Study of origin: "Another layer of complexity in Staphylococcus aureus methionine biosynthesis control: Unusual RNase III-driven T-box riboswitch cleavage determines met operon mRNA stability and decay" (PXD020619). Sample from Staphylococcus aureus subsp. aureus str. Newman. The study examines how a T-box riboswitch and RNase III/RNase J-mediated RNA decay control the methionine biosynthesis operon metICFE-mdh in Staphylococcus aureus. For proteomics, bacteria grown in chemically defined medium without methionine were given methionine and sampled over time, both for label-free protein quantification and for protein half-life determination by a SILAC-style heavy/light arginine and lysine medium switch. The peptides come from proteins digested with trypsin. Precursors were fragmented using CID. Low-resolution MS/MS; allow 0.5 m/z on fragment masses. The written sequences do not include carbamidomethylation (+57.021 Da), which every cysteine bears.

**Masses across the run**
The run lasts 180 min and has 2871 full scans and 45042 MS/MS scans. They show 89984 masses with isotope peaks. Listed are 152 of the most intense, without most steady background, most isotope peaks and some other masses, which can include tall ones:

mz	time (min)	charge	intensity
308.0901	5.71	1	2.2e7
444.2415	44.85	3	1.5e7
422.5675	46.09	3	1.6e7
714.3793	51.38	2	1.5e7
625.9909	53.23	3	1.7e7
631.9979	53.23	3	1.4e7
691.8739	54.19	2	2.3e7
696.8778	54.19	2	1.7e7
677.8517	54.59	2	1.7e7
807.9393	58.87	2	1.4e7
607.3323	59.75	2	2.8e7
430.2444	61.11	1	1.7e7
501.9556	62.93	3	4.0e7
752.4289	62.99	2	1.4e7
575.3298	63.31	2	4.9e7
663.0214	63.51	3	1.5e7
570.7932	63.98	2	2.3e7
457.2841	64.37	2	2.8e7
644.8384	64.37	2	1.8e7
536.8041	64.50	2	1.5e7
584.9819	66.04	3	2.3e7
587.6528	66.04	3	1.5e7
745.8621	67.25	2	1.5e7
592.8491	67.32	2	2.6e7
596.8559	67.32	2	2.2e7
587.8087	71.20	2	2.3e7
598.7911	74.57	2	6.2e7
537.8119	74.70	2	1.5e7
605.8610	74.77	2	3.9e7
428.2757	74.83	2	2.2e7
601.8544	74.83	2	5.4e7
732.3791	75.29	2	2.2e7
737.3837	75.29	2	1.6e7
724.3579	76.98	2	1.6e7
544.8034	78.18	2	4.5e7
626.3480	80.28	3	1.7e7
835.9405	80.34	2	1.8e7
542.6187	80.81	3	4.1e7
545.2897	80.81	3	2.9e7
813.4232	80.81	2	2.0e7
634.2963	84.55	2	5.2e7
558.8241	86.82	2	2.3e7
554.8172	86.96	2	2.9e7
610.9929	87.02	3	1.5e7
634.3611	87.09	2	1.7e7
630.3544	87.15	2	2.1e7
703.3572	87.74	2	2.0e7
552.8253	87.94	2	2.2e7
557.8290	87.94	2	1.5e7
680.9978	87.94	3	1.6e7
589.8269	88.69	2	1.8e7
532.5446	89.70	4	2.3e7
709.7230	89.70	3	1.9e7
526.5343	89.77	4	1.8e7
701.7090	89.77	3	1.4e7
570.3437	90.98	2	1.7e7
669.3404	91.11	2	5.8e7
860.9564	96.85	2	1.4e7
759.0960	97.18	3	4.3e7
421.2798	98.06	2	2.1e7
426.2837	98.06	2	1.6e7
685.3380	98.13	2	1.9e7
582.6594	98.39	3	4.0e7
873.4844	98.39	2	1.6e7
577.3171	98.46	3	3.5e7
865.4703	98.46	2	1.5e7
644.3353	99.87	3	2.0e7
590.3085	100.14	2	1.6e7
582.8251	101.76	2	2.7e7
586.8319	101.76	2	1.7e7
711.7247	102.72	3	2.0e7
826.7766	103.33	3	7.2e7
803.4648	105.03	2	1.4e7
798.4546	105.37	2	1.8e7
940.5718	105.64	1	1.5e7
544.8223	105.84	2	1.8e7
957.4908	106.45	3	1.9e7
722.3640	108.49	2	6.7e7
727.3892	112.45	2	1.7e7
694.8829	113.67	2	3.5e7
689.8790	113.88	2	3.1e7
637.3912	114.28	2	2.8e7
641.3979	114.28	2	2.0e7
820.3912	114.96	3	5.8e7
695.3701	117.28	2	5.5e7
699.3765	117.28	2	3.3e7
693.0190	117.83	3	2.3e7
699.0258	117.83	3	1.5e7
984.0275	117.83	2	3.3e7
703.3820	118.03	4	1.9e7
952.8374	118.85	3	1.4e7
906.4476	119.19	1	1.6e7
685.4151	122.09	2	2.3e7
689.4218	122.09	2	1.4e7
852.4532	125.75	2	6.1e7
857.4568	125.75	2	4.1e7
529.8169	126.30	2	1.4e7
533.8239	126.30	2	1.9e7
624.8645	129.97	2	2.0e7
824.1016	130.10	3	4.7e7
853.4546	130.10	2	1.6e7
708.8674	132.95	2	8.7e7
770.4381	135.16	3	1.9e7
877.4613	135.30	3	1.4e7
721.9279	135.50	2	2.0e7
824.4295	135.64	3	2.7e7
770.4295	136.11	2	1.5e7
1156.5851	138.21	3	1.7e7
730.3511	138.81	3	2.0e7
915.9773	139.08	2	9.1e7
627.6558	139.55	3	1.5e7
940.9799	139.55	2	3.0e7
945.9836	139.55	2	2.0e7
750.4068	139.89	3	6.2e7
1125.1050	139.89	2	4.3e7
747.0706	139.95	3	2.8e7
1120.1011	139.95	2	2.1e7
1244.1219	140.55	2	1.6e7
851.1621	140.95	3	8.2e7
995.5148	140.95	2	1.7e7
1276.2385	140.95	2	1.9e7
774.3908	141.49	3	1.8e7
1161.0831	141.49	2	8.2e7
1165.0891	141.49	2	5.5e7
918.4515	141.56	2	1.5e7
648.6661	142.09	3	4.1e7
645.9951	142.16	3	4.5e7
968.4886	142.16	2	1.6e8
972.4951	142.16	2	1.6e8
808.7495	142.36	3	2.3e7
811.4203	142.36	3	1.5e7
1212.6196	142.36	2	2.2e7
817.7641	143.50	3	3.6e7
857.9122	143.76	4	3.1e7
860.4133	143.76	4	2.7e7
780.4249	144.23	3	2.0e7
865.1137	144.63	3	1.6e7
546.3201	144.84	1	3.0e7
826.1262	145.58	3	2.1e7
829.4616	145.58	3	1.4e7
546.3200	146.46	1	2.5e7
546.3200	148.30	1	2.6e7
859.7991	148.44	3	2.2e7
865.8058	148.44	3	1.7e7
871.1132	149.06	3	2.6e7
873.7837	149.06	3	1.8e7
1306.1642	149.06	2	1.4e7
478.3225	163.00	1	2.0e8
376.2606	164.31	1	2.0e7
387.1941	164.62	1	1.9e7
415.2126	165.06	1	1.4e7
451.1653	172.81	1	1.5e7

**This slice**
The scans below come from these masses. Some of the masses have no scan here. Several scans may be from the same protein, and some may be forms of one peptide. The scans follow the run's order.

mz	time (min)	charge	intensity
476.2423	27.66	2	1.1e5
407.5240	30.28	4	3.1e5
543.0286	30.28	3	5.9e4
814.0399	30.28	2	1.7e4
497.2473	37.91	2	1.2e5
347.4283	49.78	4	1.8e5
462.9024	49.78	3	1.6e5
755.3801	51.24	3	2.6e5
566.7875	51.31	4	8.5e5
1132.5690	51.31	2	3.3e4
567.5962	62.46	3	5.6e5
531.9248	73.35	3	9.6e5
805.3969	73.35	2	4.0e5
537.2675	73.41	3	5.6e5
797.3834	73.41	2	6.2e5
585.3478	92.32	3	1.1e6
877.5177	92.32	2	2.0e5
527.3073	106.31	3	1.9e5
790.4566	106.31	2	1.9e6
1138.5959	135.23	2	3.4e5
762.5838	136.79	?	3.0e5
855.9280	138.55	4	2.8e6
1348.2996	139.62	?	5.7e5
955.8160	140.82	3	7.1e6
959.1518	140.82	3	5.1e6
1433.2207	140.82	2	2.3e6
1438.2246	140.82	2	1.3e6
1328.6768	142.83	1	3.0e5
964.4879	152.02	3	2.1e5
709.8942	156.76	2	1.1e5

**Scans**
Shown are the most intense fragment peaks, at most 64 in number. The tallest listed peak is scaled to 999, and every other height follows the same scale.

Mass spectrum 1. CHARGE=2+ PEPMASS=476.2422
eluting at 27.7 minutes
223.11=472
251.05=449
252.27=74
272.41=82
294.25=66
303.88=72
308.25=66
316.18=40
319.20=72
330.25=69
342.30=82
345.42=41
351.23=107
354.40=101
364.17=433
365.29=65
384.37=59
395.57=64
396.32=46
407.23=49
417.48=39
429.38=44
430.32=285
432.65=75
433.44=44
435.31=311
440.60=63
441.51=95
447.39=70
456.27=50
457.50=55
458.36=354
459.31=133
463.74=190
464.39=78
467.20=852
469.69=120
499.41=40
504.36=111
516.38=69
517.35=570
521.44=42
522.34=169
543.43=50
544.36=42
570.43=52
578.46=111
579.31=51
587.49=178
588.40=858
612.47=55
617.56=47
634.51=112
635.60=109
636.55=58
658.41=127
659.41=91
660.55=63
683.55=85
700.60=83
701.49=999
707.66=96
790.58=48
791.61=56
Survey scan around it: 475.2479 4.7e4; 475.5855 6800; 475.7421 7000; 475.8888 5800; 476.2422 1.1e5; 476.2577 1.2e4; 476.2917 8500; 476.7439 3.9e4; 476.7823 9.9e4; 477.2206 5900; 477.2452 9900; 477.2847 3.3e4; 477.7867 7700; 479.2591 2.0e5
Match: SYLASGTSR[Label:13C(6)15N(4)]
Confidence: high
Runners-up: none close
Protein: DNA-directed RNA polymerase subunit beta' (rpoC, P60284)
Assignments: 430.32 y4 | 517.35 y5 | 588.40 y6 | 701.49 y7 | 351.23 y7++ | 251.05 b2 | 364.17 b3 | 435.31 b4 | 522.34 b5 | 499.41 y5-H2O | 570.43 y6-H2O | 342.30 y7-H2O++ | 504.36 b5-H2O | 223.11 a2 | 467.20 parent-H2O++ | 365.29 b3 M+1

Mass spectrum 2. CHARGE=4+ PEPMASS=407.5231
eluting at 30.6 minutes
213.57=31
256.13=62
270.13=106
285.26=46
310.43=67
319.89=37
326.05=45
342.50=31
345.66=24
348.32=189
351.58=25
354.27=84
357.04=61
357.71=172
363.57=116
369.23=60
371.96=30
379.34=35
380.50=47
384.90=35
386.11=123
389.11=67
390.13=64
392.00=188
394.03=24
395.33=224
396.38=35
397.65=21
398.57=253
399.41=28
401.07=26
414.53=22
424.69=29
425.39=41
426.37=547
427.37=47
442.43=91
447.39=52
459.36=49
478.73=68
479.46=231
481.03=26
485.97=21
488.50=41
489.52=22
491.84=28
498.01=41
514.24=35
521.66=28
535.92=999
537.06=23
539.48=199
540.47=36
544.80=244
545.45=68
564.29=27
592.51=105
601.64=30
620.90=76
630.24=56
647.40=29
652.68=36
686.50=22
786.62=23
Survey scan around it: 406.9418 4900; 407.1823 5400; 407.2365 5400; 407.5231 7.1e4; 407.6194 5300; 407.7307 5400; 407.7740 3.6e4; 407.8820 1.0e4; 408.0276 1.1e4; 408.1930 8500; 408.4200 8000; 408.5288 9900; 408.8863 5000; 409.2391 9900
Match: K[Label:13C(6)15N(2)]R[Label:13C(6)15N(4)]PATAK[Label:13C(6)15N(2)]PVLLGITK[Label:13C(6)15N(2)]
Confidence: high
Runners-up: none close
Protein: DNA-directed RNA polymerase subunit beta' (rpoC, P60284)
Assignments: 256.13 y2 | 369.23 y3 | 426.37 y4 | 539.48 y5 | 270.13 y5++ | 442.43 y13+++ | 544.80 b10++ | 479.46 b9-H2O++ | 535.92 b10-H2O++ | 592.51 b11-H2O++ | 427.37 y4 M+1 | 540.47 y5 M+1

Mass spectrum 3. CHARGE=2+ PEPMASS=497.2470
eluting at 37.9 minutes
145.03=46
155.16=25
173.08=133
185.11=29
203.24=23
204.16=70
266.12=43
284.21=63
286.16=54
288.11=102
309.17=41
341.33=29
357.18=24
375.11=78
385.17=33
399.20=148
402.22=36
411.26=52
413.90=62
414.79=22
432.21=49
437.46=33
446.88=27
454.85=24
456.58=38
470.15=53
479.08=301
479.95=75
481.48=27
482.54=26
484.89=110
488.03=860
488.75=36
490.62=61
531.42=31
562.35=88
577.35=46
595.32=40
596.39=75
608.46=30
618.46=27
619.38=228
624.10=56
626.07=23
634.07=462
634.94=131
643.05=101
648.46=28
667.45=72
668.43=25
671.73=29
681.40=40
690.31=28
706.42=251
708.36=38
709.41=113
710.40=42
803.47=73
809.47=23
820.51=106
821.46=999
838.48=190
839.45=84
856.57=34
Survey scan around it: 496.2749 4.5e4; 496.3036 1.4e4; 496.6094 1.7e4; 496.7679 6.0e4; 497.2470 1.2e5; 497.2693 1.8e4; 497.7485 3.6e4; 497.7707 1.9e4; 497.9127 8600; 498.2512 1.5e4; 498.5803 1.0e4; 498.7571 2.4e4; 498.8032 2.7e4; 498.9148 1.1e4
Match: TADSGYLTR[Label:13C(6)15N(4)]
Confidence: high
Runners-up: none close
Protein: DNA-directed RNA polymerase subunit beta' (rpoC, P60284)
Assignments: 185.11 y1 | 286.16 y2 | 399.20 y3 | 562.35 y4 | 619.38 y5 | 706.42 y6 | 821.46 y7 | 173.08 b2 | 288.11 b3 | 375.11 b4 | 432.21 b5 | 595.32 b6 | 708.36 b7 | 809.47 b8 | 803.47 y7-H2O | 155.16 b2-H2O | 357.18 b4-H2O | 690.31 b7-H2O | 145.03 a2 | 488.03 parent-H2O++

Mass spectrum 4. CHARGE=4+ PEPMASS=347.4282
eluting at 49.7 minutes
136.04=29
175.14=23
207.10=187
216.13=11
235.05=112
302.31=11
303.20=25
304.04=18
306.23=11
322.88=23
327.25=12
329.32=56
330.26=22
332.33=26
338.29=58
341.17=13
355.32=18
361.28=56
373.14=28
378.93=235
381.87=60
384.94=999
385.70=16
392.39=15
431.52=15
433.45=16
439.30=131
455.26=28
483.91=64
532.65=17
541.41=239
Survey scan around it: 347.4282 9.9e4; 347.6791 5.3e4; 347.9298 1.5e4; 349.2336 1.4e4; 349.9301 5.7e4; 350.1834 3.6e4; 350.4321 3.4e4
Match: AYAN[Deamidated]GFVHLHTR
Confidence: high
Runners-up: none close
Protein: DNA-directed RNA polymerase subunit beta' (rpoC, P60284)
Assignments: 175.14 y1 | 332.33 y5++ | 381.87 y6++ | 455.26 y7++ | 483.91 y8++ | 541.41 y9++ | 384.94 y10+++ | 439.30 y11+++ | 235.05 b2 | 378.93 y10-H2O+++ | 207.10 a2 or y3++ | 136.04 imm Y

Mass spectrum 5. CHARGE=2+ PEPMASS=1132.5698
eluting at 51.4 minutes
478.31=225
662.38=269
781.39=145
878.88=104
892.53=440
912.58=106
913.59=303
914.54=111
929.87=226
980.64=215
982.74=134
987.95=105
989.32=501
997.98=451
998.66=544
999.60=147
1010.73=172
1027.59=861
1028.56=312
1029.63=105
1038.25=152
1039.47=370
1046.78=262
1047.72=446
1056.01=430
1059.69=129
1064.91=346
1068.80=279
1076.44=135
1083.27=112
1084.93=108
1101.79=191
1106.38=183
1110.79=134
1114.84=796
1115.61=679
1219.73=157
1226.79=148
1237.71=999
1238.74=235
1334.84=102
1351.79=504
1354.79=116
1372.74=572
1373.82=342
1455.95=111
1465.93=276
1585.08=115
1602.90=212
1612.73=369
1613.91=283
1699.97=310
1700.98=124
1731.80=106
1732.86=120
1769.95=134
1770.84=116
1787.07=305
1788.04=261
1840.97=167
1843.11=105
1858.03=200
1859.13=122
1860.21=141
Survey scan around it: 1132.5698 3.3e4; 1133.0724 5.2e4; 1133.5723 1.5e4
Match: IGVHASSFNNPTFTEEQNK[Label:13C(6)15N(2)]K[Label:13C(6)15N(2)]
Confidence: high
Runners-up: none close
Protein: DNA-directed RNA polymerase subunit beta' (rpoC, P60284)
Assignments: 662.38 y5 | 892.53 y7 | 1039.47 y8 | 1237.71 y10 | 1351.79 y11 | 1465.93 y12 | 1612.73 y13 | 1699.97 y14 | 1787.07 y15 | 1858.03 y16 | 929.87 y16++ | 997.98 y17++ | 1047.72 y18++ | 1076.44 y19++ | 478.31 b5 | 913.59 b9 | 1027.59 b10 | 1372.74 b13 | 1602.90 b15 | 1731.80 b16 | 1219.73 y10-H2O | 1769.95 y15-NH3 | 1840.97 y16-NH3 | 781.39 b8-H2O | 1354.79 b13-H2O | 914.54 b9 M+1 | 1028.56 b10 M+1 | 1238.74 y10 M+1 | 1373.82 b13 M+1 | 1613.91 y13 M+1 | 1700.98 y14 M+1 | 1732.86 b16 M+1 | 1770.84 y15-NH3 M+1 | 1788.04 y15 M+1 | 1859.13 y16 M+1

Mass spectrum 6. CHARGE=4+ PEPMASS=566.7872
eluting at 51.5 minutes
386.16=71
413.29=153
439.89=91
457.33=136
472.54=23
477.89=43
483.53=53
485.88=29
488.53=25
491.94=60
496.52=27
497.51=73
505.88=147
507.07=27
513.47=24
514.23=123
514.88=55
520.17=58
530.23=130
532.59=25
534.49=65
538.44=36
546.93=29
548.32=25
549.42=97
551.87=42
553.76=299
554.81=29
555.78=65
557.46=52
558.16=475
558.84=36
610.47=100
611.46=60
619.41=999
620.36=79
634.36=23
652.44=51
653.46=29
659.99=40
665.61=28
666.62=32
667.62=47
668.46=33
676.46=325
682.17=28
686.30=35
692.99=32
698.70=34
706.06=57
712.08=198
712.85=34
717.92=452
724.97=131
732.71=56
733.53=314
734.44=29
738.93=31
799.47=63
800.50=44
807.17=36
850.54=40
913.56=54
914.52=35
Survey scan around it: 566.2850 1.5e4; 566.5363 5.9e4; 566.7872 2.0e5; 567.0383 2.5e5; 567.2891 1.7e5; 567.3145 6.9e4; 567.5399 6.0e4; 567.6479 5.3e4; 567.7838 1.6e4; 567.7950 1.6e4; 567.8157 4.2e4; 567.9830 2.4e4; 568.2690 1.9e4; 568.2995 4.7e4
Match: IGVHASSFNNPTFTEEQNK[Label:13C(6)15N(2)]K[Label:13C(6)15N(2)]
Confidence: high
Runners-up: none close
Protein: DNA-directed RNA polymerase subunit beta' (rpoC, P60284)
Assignments: 619.41 y10++ | 413.29 y10+++ | 676.46 y11++ | 733.53 y12++ | 717.92 y19+++ | 652.44 b7 | 799.47 b8 | 913.56 b9 | 457.33 b9++ | 514.23 b10++ | 610.47 y10-H2O++ | 553.76 b11-H2O++ | 653.46 b7 M+1 | 914.52 b9 M+1

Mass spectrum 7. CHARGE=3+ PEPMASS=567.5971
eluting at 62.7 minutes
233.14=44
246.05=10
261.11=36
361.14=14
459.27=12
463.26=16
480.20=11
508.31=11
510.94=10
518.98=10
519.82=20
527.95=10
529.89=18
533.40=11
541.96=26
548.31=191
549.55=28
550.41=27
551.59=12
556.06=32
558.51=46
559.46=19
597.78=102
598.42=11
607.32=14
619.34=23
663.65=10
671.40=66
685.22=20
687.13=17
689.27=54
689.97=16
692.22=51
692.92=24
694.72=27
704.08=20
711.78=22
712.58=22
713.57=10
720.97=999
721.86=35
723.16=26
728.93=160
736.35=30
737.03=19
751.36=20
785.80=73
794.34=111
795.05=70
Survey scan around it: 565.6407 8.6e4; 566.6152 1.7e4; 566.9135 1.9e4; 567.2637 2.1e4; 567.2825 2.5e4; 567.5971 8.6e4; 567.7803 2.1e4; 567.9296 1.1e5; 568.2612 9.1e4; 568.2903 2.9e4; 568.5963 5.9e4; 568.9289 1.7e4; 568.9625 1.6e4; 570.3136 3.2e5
Match: IFGPTK[Label:13C(6)15N(2)]DWECSCGK[Label:13C(6)15N(2)]
Confidence: low
Runners-up: none close
Protein: DNA-directed RNA polymerase subunit beta' (rpoC, P60284), if the peptide is right
Assignments: 619.34 y5 | 692.22 y11++ | 720.97 y12++ | 794.34 y13++ | 261.11 b2 | 541.96 b9++ | 233.14 a2

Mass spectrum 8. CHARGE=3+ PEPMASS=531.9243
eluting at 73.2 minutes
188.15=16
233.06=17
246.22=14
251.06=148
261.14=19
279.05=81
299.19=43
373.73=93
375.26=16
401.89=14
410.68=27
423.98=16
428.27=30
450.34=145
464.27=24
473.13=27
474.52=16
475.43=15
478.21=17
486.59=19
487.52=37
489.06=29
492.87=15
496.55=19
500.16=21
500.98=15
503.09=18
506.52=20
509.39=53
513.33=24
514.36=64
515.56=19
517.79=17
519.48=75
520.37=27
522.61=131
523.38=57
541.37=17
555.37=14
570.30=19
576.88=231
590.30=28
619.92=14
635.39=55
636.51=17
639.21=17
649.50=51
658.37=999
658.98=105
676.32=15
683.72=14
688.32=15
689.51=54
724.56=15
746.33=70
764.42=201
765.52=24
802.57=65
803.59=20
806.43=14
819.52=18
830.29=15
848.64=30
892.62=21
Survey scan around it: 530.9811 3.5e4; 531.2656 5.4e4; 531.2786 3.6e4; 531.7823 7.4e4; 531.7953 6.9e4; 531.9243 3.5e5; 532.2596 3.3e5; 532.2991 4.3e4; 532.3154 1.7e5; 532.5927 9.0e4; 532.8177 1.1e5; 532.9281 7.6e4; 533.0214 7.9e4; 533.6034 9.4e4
Match: DYYDKYPGQFVAK
Confidence: high
Runners-up: none close
Protein: DNA-directed RNA polymerase subunit beta' (rpoC, P60284)
Assignments: 746.33 y7 | 373.73 y7++ | 519.48 y9++ | 576.88 y10++ | 658.37 y11++ | 279.05 b2 | 299.19 y3-H2O | 251.06 a2

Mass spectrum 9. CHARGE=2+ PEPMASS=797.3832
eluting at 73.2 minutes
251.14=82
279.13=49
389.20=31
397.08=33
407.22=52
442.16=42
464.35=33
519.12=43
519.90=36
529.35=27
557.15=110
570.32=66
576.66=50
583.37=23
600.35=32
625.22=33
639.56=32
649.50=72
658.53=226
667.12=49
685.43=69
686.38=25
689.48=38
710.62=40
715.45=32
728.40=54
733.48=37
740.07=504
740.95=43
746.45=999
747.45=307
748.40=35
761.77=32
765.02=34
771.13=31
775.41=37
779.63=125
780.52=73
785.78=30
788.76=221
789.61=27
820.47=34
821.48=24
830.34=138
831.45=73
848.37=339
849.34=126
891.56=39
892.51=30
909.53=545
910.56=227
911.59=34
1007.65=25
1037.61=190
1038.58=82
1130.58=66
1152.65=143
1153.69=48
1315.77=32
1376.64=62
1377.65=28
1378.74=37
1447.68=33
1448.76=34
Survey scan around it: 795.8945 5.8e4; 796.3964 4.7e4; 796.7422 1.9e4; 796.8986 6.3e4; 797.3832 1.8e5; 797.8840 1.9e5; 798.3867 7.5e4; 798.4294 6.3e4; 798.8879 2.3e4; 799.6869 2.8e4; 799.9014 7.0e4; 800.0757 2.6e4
Same neutral mass as scan 8, in a different charge state and at about the same time. Shared peaks include that scan's b2, y7 and y11++.
Match: DYYDKYPGQFVAK
Confidence: high
Runners-up: none close
Protein: DNA-directed RNA polymerase subunit beta' (rpoC, P60284)
Assignments: 464.35 y4 | 746.45 y7 | 909.53 y8 | 1037.61 y9 | 1152.65 y10 | 1315.77 y11 | 658.53 y11++ | 740.07 y12++ | 279.13 b2 | 442.16 b3 | 557.15 b4 | 685.43 b5 | 848.37 b6 | 1130.58 b9 | 1376.64 b11 | 1447.68 b12 | 728.40 y7-H2O | 830.34 b6-H2O | 251.14 a2 | 529.35 a4 | 820.47 a6 | 686.38 b5 M+1 | 747.45 y7 M+1 | 849.34 b6 M+1 | 910.56 y8 M+1 | 1038.58 y9 M+1 | 1153.69 y10 M+1 | 1377.65 b11 M+1 | 1448.76 b12 M+1

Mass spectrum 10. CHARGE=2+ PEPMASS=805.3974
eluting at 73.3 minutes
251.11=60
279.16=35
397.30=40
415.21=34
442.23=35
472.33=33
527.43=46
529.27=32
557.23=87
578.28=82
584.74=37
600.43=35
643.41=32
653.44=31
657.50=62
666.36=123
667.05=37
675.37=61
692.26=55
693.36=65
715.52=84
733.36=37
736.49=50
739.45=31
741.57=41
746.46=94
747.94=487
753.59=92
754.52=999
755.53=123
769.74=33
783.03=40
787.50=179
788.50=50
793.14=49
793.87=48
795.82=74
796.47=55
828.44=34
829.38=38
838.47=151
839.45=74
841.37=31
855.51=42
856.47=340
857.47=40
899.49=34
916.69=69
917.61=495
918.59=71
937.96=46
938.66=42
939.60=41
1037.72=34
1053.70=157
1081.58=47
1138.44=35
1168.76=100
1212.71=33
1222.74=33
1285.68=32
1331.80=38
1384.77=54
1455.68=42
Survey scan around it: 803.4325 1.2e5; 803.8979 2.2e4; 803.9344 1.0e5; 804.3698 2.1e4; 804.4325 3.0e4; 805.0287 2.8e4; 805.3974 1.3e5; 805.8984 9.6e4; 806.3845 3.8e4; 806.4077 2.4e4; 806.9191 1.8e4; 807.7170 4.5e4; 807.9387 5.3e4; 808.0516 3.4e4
Relative to scan 9, the neutral mass is about 16.03 Da heavier. Shared peaks include that scan's b2, b3 and b4. Moved by the same mass, divided by the ion's charge: scan 9's y9 to 1053.70, y10 to 1168.76, y11 to 1331.80, y11++ to 666.36, y12++ to 747.94.
Match: DYYDK[Label:13C(6)15N(2)]YPGQFVAK[Label:13C(6)15N(2)]
Confidence: high
Runners-up: none close
Protein: DNA-directed RNA polymerase subunit beta' (rpoC, P60284)
Assignments: 472.33 y4 | 600.43 y5 | 657.50 y6 | 754.52 y7 | 917.61 y8 | 1053.70 y9 | 527.43 y9++ | 1168.76 y10 | 1331.80 y11 | 666.36 y11++ | 747.94 y12++ | 279.16 b2 | 442.23 b3 | 557.23 b4 | 693.36 b5 | 856.47 b6 | 1138.44 b9 | 1285.68 b10 | 1384.77 b11 | 1455.68 b12 | 736.49 y7-H2O | 675.37 b5-H2O | 838.47 b6-H2O | 251.11 a2 | 529.27 a4 | 828.44 a6 | 796.47 parent-H2O++ | 755.53 y7 M+1 | 857.47 b6 M+1 | 918.59 y8 M+1

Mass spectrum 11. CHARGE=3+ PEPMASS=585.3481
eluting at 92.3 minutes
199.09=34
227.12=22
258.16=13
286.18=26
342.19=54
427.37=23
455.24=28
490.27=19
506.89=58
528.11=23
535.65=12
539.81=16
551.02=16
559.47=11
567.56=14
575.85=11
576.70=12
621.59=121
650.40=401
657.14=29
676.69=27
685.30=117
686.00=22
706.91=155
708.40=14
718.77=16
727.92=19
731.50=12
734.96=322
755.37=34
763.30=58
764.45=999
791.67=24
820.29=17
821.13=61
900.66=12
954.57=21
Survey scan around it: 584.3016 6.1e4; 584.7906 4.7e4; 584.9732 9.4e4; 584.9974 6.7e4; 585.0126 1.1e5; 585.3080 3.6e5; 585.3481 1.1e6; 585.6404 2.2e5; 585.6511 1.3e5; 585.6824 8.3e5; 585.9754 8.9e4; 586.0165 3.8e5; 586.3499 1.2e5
Match: LLDLGAPGIIVQNEK[Label:13C(6)15N(2)]R[Label:13C(6)15N(4)]
Confidence: fairly high
Runners-up: none close
Protein: DNA-directed RNA polymerase subunit beta' (rpoC, P60284)
Assignments: 791.67 y6 | 621.59 y11++ | 650.40 y12++ | 706.91 y13++ | 764.45 y14++ | 821.13 y15++ | 227.12 b2 | 342.19 b3 | 455.24 b4 | 755.37 y14-H2O++ | 199.09 a2

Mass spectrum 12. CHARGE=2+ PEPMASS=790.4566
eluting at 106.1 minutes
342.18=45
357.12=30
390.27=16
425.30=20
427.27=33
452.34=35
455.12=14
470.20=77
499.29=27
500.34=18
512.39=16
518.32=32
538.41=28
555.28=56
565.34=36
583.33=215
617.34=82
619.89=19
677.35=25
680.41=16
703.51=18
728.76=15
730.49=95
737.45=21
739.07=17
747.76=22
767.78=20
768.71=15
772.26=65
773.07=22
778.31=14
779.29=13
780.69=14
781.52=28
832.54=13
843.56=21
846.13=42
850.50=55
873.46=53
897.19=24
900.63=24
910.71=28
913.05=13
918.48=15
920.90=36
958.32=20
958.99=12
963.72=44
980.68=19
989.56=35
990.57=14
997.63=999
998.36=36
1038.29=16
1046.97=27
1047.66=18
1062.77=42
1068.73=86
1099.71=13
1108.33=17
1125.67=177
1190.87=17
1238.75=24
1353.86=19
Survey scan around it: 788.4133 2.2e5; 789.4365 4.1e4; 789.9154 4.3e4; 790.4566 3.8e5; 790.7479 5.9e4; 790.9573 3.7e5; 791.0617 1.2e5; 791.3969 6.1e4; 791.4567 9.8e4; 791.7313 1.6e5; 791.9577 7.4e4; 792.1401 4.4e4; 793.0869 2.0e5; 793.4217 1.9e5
Compared with scan 11, this peptide measures about 174.12 Da lighter. The peaks in common include scan 11's b3. Moved by the same mass, divided by the ion's charge: that scan's y6 to 617.34 (y5 here), y14++ to 677.35 (y13++ here).
Match: LLDLGAPGIIVQNEK
Confidence: high
Runners-up: none close
Protein: DNA-directed RNA polymerase subunit beta' (rpoC, P60284)
Assignments: 518.32 y4 | 617.34 y5 | 730.49 y6 | 843.56 y7 | 900.63 y8 | 997.63 y9 | 499.29 y9++ | 1068.73 y10 | 1125.67 y11 | 1238.75 y12 | 677.35 y13++ | 342.18 b3 | 583.33 b6 | 737.45 b8 | 850.50 b9 | 963.72 b10 | 1062.77 b11 | 565.34 b6-H2O | 427.27 a4 | 555.28 a6 | 781.52 parent-H2O++

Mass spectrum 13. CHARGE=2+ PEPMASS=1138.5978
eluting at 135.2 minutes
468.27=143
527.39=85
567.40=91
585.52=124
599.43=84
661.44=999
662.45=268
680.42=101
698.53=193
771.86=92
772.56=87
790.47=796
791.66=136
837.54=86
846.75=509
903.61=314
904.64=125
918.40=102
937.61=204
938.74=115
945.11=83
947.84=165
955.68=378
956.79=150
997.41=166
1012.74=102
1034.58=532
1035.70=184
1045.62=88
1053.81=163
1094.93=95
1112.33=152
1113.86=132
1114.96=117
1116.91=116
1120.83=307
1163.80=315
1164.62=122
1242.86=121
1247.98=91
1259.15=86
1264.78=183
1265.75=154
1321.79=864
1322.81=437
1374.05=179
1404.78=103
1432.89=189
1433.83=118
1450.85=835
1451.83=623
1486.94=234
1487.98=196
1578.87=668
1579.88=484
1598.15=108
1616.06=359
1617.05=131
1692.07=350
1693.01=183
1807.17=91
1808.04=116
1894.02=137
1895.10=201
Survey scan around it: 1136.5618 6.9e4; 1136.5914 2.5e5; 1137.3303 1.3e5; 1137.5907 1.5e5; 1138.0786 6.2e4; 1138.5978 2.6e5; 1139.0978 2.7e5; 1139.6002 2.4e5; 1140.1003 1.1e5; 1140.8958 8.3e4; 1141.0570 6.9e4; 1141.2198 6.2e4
Match: GLLVSDIKEGTEMIEPFIER
Confidence: high
Runners-up: none close
Protein: DNA-directed RNA polymerase subunit beta' (rpoC, P60284)
Assignments: 661.44 y5 | 790.47 y6 | 903.61 y7 | 1034.58 y8 | 1163.80 y9 | 1264.78 y10 | 1321.79 y11 | 1450.85 y12 | 1578.87 y13 | 1692.07 y14 | 846.75 y14++ | 1807.17 y15 | 1894.02 y16 | 947.84 y16++ | 997.41 y17++ | 1053.81 y18++ | 585.52 b6 | 698.53 b7 | 955.68 b9 | 1012.74 b10 | 1113.86 b11 | 1242.86 b12 | 1486.94 b14 | 1616.06 b15 | 772.56 y6-H2O | 1432.89 y12-H2O | 567.40 b6-H2O | 937.61 b9-H2O | 662.45 y5 M+1 | 791.66 y6 M+1 | 904.64 y7 M+1 | 956.79 b9 M+1 | 1035.70 y8 M+1 | 1114.96 b11 M+1 | 1164.62 y9 M+1 | 1265.75 y10 M+1 | 1322.81 y11 M+1 | 1451.83 y12 M+1 | 1487.98 b14 M+1 | 1579.88 y13 M+1 | 1617.05 b15 M+1 | 1693.01 y14 M+1 | 1808.04 y15 M+1

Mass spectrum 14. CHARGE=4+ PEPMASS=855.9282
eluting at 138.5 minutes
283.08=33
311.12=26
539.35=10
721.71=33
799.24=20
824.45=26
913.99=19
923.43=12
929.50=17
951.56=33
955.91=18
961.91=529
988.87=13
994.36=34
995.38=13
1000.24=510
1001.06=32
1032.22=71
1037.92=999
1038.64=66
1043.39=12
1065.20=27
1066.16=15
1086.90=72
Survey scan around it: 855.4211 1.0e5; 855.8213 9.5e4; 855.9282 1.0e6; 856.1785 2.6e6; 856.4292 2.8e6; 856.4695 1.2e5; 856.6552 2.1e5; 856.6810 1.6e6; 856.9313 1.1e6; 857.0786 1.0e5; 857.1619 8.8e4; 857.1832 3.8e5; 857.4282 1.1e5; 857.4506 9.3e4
Match: YFIDPTTLGEGGLKEYFENEELIEPFNKK
Confidence: fairly high
Runners-up: none close
Protein: DNA-directed RNA polymerase subunit beta' (rpoC, P60284)
Assignments: 824.45 y21+++ | 961.91 y25+++ | 1000.24 y26+++ | 1037.92 y27+++ | 311.12 b2 | 539.35 b4 | 951.56 b8 | 283.08 a2

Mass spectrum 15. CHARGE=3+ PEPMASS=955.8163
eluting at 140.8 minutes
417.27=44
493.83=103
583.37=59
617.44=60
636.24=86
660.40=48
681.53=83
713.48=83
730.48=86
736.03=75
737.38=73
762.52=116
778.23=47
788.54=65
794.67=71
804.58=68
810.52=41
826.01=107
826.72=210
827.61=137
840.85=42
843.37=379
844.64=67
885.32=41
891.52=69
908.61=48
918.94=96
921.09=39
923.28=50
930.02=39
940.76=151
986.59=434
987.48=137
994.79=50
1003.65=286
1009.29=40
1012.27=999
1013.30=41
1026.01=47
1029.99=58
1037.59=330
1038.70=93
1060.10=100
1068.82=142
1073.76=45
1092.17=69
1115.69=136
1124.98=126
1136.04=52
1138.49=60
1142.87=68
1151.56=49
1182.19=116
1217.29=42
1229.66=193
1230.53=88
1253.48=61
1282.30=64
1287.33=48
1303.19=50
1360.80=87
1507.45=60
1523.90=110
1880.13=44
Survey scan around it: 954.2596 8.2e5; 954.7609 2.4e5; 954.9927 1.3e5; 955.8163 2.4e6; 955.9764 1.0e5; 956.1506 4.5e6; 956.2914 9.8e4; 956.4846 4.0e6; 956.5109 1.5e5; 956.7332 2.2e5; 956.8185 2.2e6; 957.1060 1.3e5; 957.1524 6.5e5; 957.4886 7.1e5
Match: IIFNEIIPDSFAYINEPTQENLER
Confidence: high
Runners-up: none close
Protein: DNA-directed RNA polymerase subunit beta' (rpoC, P60284)
Assignments: 417.27 y3 | 660.40 y5 | 788.54 y6 | 986.59 y8 | 493.83 y8++ | 1115.69 y9 | 1229.66 y10 | 1012.27 y17++ | 1068.82 y18++ | 1124.98 y19++ | 617.44 b5 | 730.48 b6 | 1360.80 b12 | 1523.90 b13 | 762.52 b13++ | 1880.13 b16 | 713.48 b6-NH3 | 1037.59 b9-H2O | 940.76 b16++ or b8 | 987.48 y8 M+1 | 1038.70 b9-H2O M+1 | 1230.53 y10 M+1

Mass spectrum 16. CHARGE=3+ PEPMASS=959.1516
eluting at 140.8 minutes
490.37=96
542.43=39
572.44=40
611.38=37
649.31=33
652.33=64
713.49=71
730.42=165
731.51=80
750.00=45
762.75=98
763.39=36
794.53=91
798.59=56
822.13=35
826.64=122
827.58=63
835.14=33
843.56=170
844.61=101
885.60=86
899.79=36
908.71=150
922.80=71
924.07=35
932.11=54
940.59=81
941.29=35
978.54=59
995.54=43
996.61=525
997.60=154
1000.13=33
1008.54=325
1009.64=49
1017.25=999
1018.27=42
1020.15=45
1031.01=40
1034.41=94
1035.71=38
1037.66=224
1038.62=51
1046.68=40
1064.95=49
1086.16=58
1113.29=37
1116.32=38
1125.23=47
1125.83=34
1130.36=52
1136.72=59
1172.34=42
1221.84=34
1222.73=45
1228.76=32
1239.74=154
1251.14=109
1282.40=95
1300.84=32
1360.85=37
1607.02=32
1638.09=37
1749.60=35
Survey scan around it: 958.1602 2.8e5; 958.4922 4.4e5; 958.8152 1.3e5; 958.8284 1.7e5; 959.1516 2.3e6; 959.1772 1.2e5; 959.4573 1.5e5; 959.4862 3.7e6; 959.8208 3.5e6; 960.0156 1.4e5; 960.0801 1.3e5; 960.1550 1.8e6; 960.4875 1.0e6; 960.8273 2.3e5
Relative to scan 15, this peptide measures about 10.01 Da heavier. Recurring here: scan 15's b6, b12 and b13++. Moved by the same mass, divided by the ion's charge: that scan's y6 to 798.59, y8 to 996.61, y10 to 1239.74, y17++ to 1017.25, y19++ to 1130.36.
Match: IIFNEIIPDSFAYINEPTQENLER[Label:13C(6)15N(4)]
Confidence: fairly high
Runners-up: none close
Protein: DNA-directed RNA polymerase subunit beta' (rpoC, P60284)
Assignments: 798.59 y6 | 996.61 y8 | 1239.74 y10 | 1017.25 y17++ | 1130.36 y19++ | 730.42 b6 | 843.56 b7 | 940.59 b8 | 1360.85 b12 | 762.75 b13++ | 652.33 y5-H2O | 978.54 y8-H2O | 713.49 b6-NH3 | 826.64 b7-NH3 | 1037.66 b9-H2O | 731.51 b6 M+1 | 827.58 b7-NH3 M+1 | 844.61 b7 M+1 | 997.60 y8 M+1

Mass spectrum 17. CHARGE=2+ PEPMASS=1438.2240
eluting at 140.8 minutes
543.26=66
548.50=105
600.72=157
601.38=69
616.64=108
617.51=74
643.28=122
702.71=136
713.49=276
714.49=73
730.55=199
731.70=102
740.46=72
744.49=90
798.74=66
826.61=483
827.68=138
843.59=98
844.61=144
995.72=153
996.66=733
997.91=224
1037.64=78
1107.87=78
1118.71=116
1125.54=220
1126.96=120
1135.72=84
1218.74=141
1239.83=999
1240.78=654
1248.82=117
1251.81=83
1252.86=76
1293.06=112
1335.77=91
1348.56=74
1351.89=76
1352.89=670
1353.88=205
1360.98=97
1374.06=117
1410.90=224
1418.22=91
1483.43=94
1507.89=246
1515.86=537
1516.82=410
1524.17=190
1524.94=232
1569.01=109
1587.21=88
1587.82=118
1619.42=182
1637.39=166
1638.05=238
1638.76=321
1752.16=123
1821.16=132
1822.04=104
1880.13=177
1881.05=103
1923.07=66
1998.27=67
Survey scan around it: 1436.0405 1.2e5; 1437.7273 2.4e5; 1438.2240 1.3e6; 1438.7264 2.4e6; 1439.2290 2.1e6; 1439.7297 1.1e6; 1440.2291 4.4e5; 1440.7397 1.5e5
Same neutral mass as scan 16, in a different charge state and at about the same time. Shared peaks include scan 16's b6, b7, b12, y6, y8 and y10.
Match: IIFNEIIPDSFAYINEPTQENLER[Label:13C(6)15N(4)]
Confidence: high
Runners-up: none close
Protein: DNA-directed RNA polymerase subunit beta' (rpoC, P60284)
Assignments: 798.74 y6 | 996.66 y8 | 1239.83 y10 | 1352.89 y11 | 1515.86 y12 | 1821.16 y15 | 1251.81 y21++ | 730.55 b6 | 843.59 b7 | 1360.98 b12 | 1524.17 b13 | 1880.13 b16 | 1107.87 y9-H2O | 1335.77 y11-NH3 | 1569.01 y13-H2O | 713.49 b6-NH3 | 826.61 b7-NH3 | 1037.64 b9-H2O | 702.71 a6 | 1125.54 y9 or b10-NH3 | 714.49 b6-NH3 M+1 | 731.70 b6 M+1 | 827.68 b7-NH3 M+1 | 1240.78 y10 M+1 | 1353.88 y11 M+1 | 1516.82 y12 M+1 | 1822.04 y15 M+1 | 1881.05 b16 M+1

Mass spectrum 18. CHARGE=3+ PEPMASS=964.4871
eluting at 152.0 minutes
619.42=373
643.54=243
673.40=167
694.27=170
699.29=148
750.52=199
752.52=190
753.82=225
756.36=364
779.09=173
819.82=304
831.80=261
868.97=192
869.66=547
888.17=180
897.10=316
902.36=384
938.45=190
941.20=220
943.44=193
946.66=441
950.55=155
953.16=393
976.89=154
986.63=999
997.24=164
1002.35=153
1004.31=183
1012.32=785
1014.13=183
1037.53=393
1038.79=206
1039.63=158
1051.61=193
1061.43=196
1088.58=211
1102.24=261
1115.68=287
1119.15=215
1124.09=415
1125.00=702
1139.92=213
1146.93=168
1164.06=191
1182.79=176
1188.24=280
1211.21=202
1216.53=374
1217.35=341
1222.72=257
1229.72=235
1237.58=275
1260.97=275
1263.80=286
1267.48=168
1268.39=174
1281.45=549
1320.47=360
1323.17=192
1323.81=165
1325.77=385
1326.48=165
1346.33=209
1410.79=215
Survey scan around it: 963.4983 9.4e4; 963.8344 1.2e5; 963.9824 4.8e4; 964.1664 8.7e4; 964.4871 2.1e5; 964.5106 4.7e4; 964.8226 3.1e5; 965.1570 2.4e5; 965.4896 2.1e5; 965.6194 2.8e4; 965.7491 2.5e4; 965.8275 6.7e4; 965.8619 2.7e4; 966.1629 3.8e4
Match: [Delta:H(2)C(2)]-IIFNEIIPDSFAYINEPTQENLER
Confidence: low
Runners-up: none close
Protein: DNA-directed RNA polymerase subunit beta' (rpoC, P60284), if the peptide is right
Assignments: 986.63 y8 | 1115.68 y9 | 1229.72 y10 | 753.82 y12++ | 1012.32 y17++ | 1125.00 y19++ | 1320.47 y22++ | 643.54 b5 | 756.36 b6 | 869.66 b7 | 694.27 b12++ | 1002.35 b17++

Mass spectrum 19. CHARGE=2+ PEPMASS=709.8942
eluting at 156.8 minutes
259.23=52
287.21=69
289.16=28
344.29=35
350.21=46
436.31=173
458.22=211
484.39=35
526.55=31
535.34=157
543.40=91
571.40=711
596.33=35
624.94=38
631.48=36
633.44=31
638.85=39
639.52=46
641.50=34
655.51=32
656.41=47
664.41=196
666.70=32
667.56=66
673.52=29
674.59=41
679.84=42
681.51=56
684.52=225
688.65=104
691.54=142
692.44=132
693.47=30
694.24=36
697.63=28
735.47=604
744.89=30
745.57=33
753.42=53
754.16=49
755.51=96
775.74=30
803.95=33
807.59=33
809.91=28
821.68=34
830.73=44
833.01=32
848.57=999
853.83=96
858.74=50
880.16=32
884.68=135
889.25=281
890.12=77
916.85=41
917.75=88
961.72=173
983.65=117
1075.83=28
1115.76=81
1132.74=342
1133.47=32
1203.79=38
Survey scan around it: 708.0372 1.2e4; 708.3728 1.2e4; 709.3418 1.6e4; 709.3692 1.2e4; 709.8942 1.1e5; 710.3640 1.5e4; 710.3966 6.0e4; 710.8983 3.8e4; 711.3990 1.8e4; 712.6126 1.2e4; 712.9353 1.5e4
Match: [Delta:H(2)C(2)]-FLGNIIAEVFNR
Confidence: fairly high
Runners-up: none close
Protein: DNA-directed RNA polymerase subunit beta' (rpoC, P60284)
Assignments: 289.16 y2 | 436.31 y3 | 535.34 y4 | 664.41 y5 | 735.47 y6 | 848.57 y7 | 961.72 y8 | 1132.74 y10 | 287.21 b2 | 344.29 b3 | 458.22 b4 | 571.40 b5 | 684.52 b6 | 755.51 b7 | 884.68 b8 | 983.65 b9 | 1115.76 y10-NH3 | 259.23 a2 | 543.40 a5

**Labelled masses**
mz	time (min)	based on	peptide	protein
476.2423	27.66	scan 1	SYLASGTSR[Label:13C(6)15N(4)]	rpoC
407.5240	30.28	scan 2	K[Label:13C(6)15N(2)]R[Label:13C(6)15N(4)]PATAK[Label:13C(6)15N(2)]PVLLGITK[Label:13C(6)15N(2)]	rpoC
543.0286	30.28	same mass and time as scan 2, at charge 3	K[Label:13C(6)15N(2)]R[Label:13C(6)15N(4)]PATAK[Label:13C(6)15N(2)]PVLLGITK[Label:13C(6)15N(2)]	rpoC
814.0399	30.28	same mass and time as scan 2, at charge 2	K[Label:13C(6)15N(2)]R[Label:13C(6)15N(4)]PATAK[Label:13C(6)15N(2)]PVLLGITK[Label:13C(6)15N(2)]	rpoC
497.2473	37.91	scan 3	TADSGYLTR[Label:13C(6)15N(4)]	rpoC
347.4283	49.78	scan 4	AYAN[Deamidated]GFVHLHTR	rpoC
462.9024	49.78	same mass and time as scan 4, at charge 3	AYAN[Deamidated]GFVHLHTR	rpoC
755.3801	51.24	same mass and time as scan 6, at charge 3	IGVHASSFNNPTFTEEQNK[Label:13C(6)15N(2)]K[Label:13C(6)15N(2)]	rpoC
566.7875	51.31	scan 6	IGVHASSFNNPTFTEEQNK[Label:13C(6)15N(2)]K[Label:13C(6)15N(2)]	rpoC
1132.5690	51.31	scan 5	IGVHASSFNNPTFTEEQNK[Label:13C(6)15N(2)]K[Label:13C(6)15N(2)]	rpoC
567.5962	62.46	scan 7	IFGPTK[Label:13C(6)15N(2)]DWECSCGK[Label:13C(6)15N(2)] (uncertain)	rpoC, if the peptide is right
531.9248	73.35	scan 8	DYYDKYPGQFVAK	rpoC
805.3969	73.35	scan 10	DYYDK[Label:13C(6)15N(2)]YPGQFVAK[Label:13C(6)15N(2)]	rpoC
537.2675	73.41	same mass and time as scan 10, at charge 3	DYYDK[Label:13C(6)15N(2)]YPGQFVAK[Label:13C(6)15N(2)]	rpoC
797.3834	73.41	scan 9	DYYDKYPGQFVAK	rpoC
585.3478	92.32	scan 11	LLDLGAPGIIVQNEK[Label:13C(6)15N(2)]R[Label:13C(6)15N(4)]	rpoC
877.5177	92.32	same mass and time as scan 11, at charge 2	LLDLGAPGIIVQNEK[Label:13C(6)15N(2)]R[Label:13C(6)15N(4)]	rpoC
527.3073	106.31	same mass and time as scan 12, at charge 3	LLDLGAPGIIVQNEK	rpoC
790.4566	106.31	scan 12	LLDLGAPGIIVQNEK	rpoC
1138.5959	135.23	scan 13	GLLVSDIKEGTEMIEPFIER	rpoC
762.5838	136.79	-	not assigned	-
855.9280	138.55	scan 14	YFIDPTTLGEGGLKEYFENEELIEPFNKK	rpoC
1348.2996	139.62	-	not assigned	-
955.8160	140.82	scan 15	IIFNEIIPDSFAYINEPTQENLER	rpoC
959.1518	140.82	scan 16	IIFNEIIPDSFAYINEPTQENLER[Label:13C(6)15N(4)]	rpoC
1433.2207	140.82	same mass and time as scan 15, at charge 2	IIFNEIIPDSFAYINEPTQENLER	rpoC
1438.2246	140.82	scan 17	IIFNEIIPDSFAYINEPTQENLER[Label:13C(6)15N(4)]	rpoC
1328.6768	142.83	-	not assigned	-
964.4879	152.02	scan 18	[Delta:H(2)C(2)]-IIFNEIIPDSFAYINEPTQENLER (only a guess)	rpoC, if the peptide is right
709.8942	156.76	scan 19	[Delta:H(2)C(2)]-FLGNIIAEVFNR	rpoC

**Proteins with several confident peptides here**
- Scans 1, 2, 3, 4, 5, 6, 8, 9, 10, 11, 12, 13, 14, 15, 16, 17 and 19: 12 peptides of DNA-directed RNA polymerase subunit beta' (rpoC, P60284). These scans cover residues 157-169, 271-286, 525-556, 565-588, 594-634, 798-806, 827-846, 1005-1013 and 1115-1129 of its 1207 residues. Scans 7 and 18 may belong here too.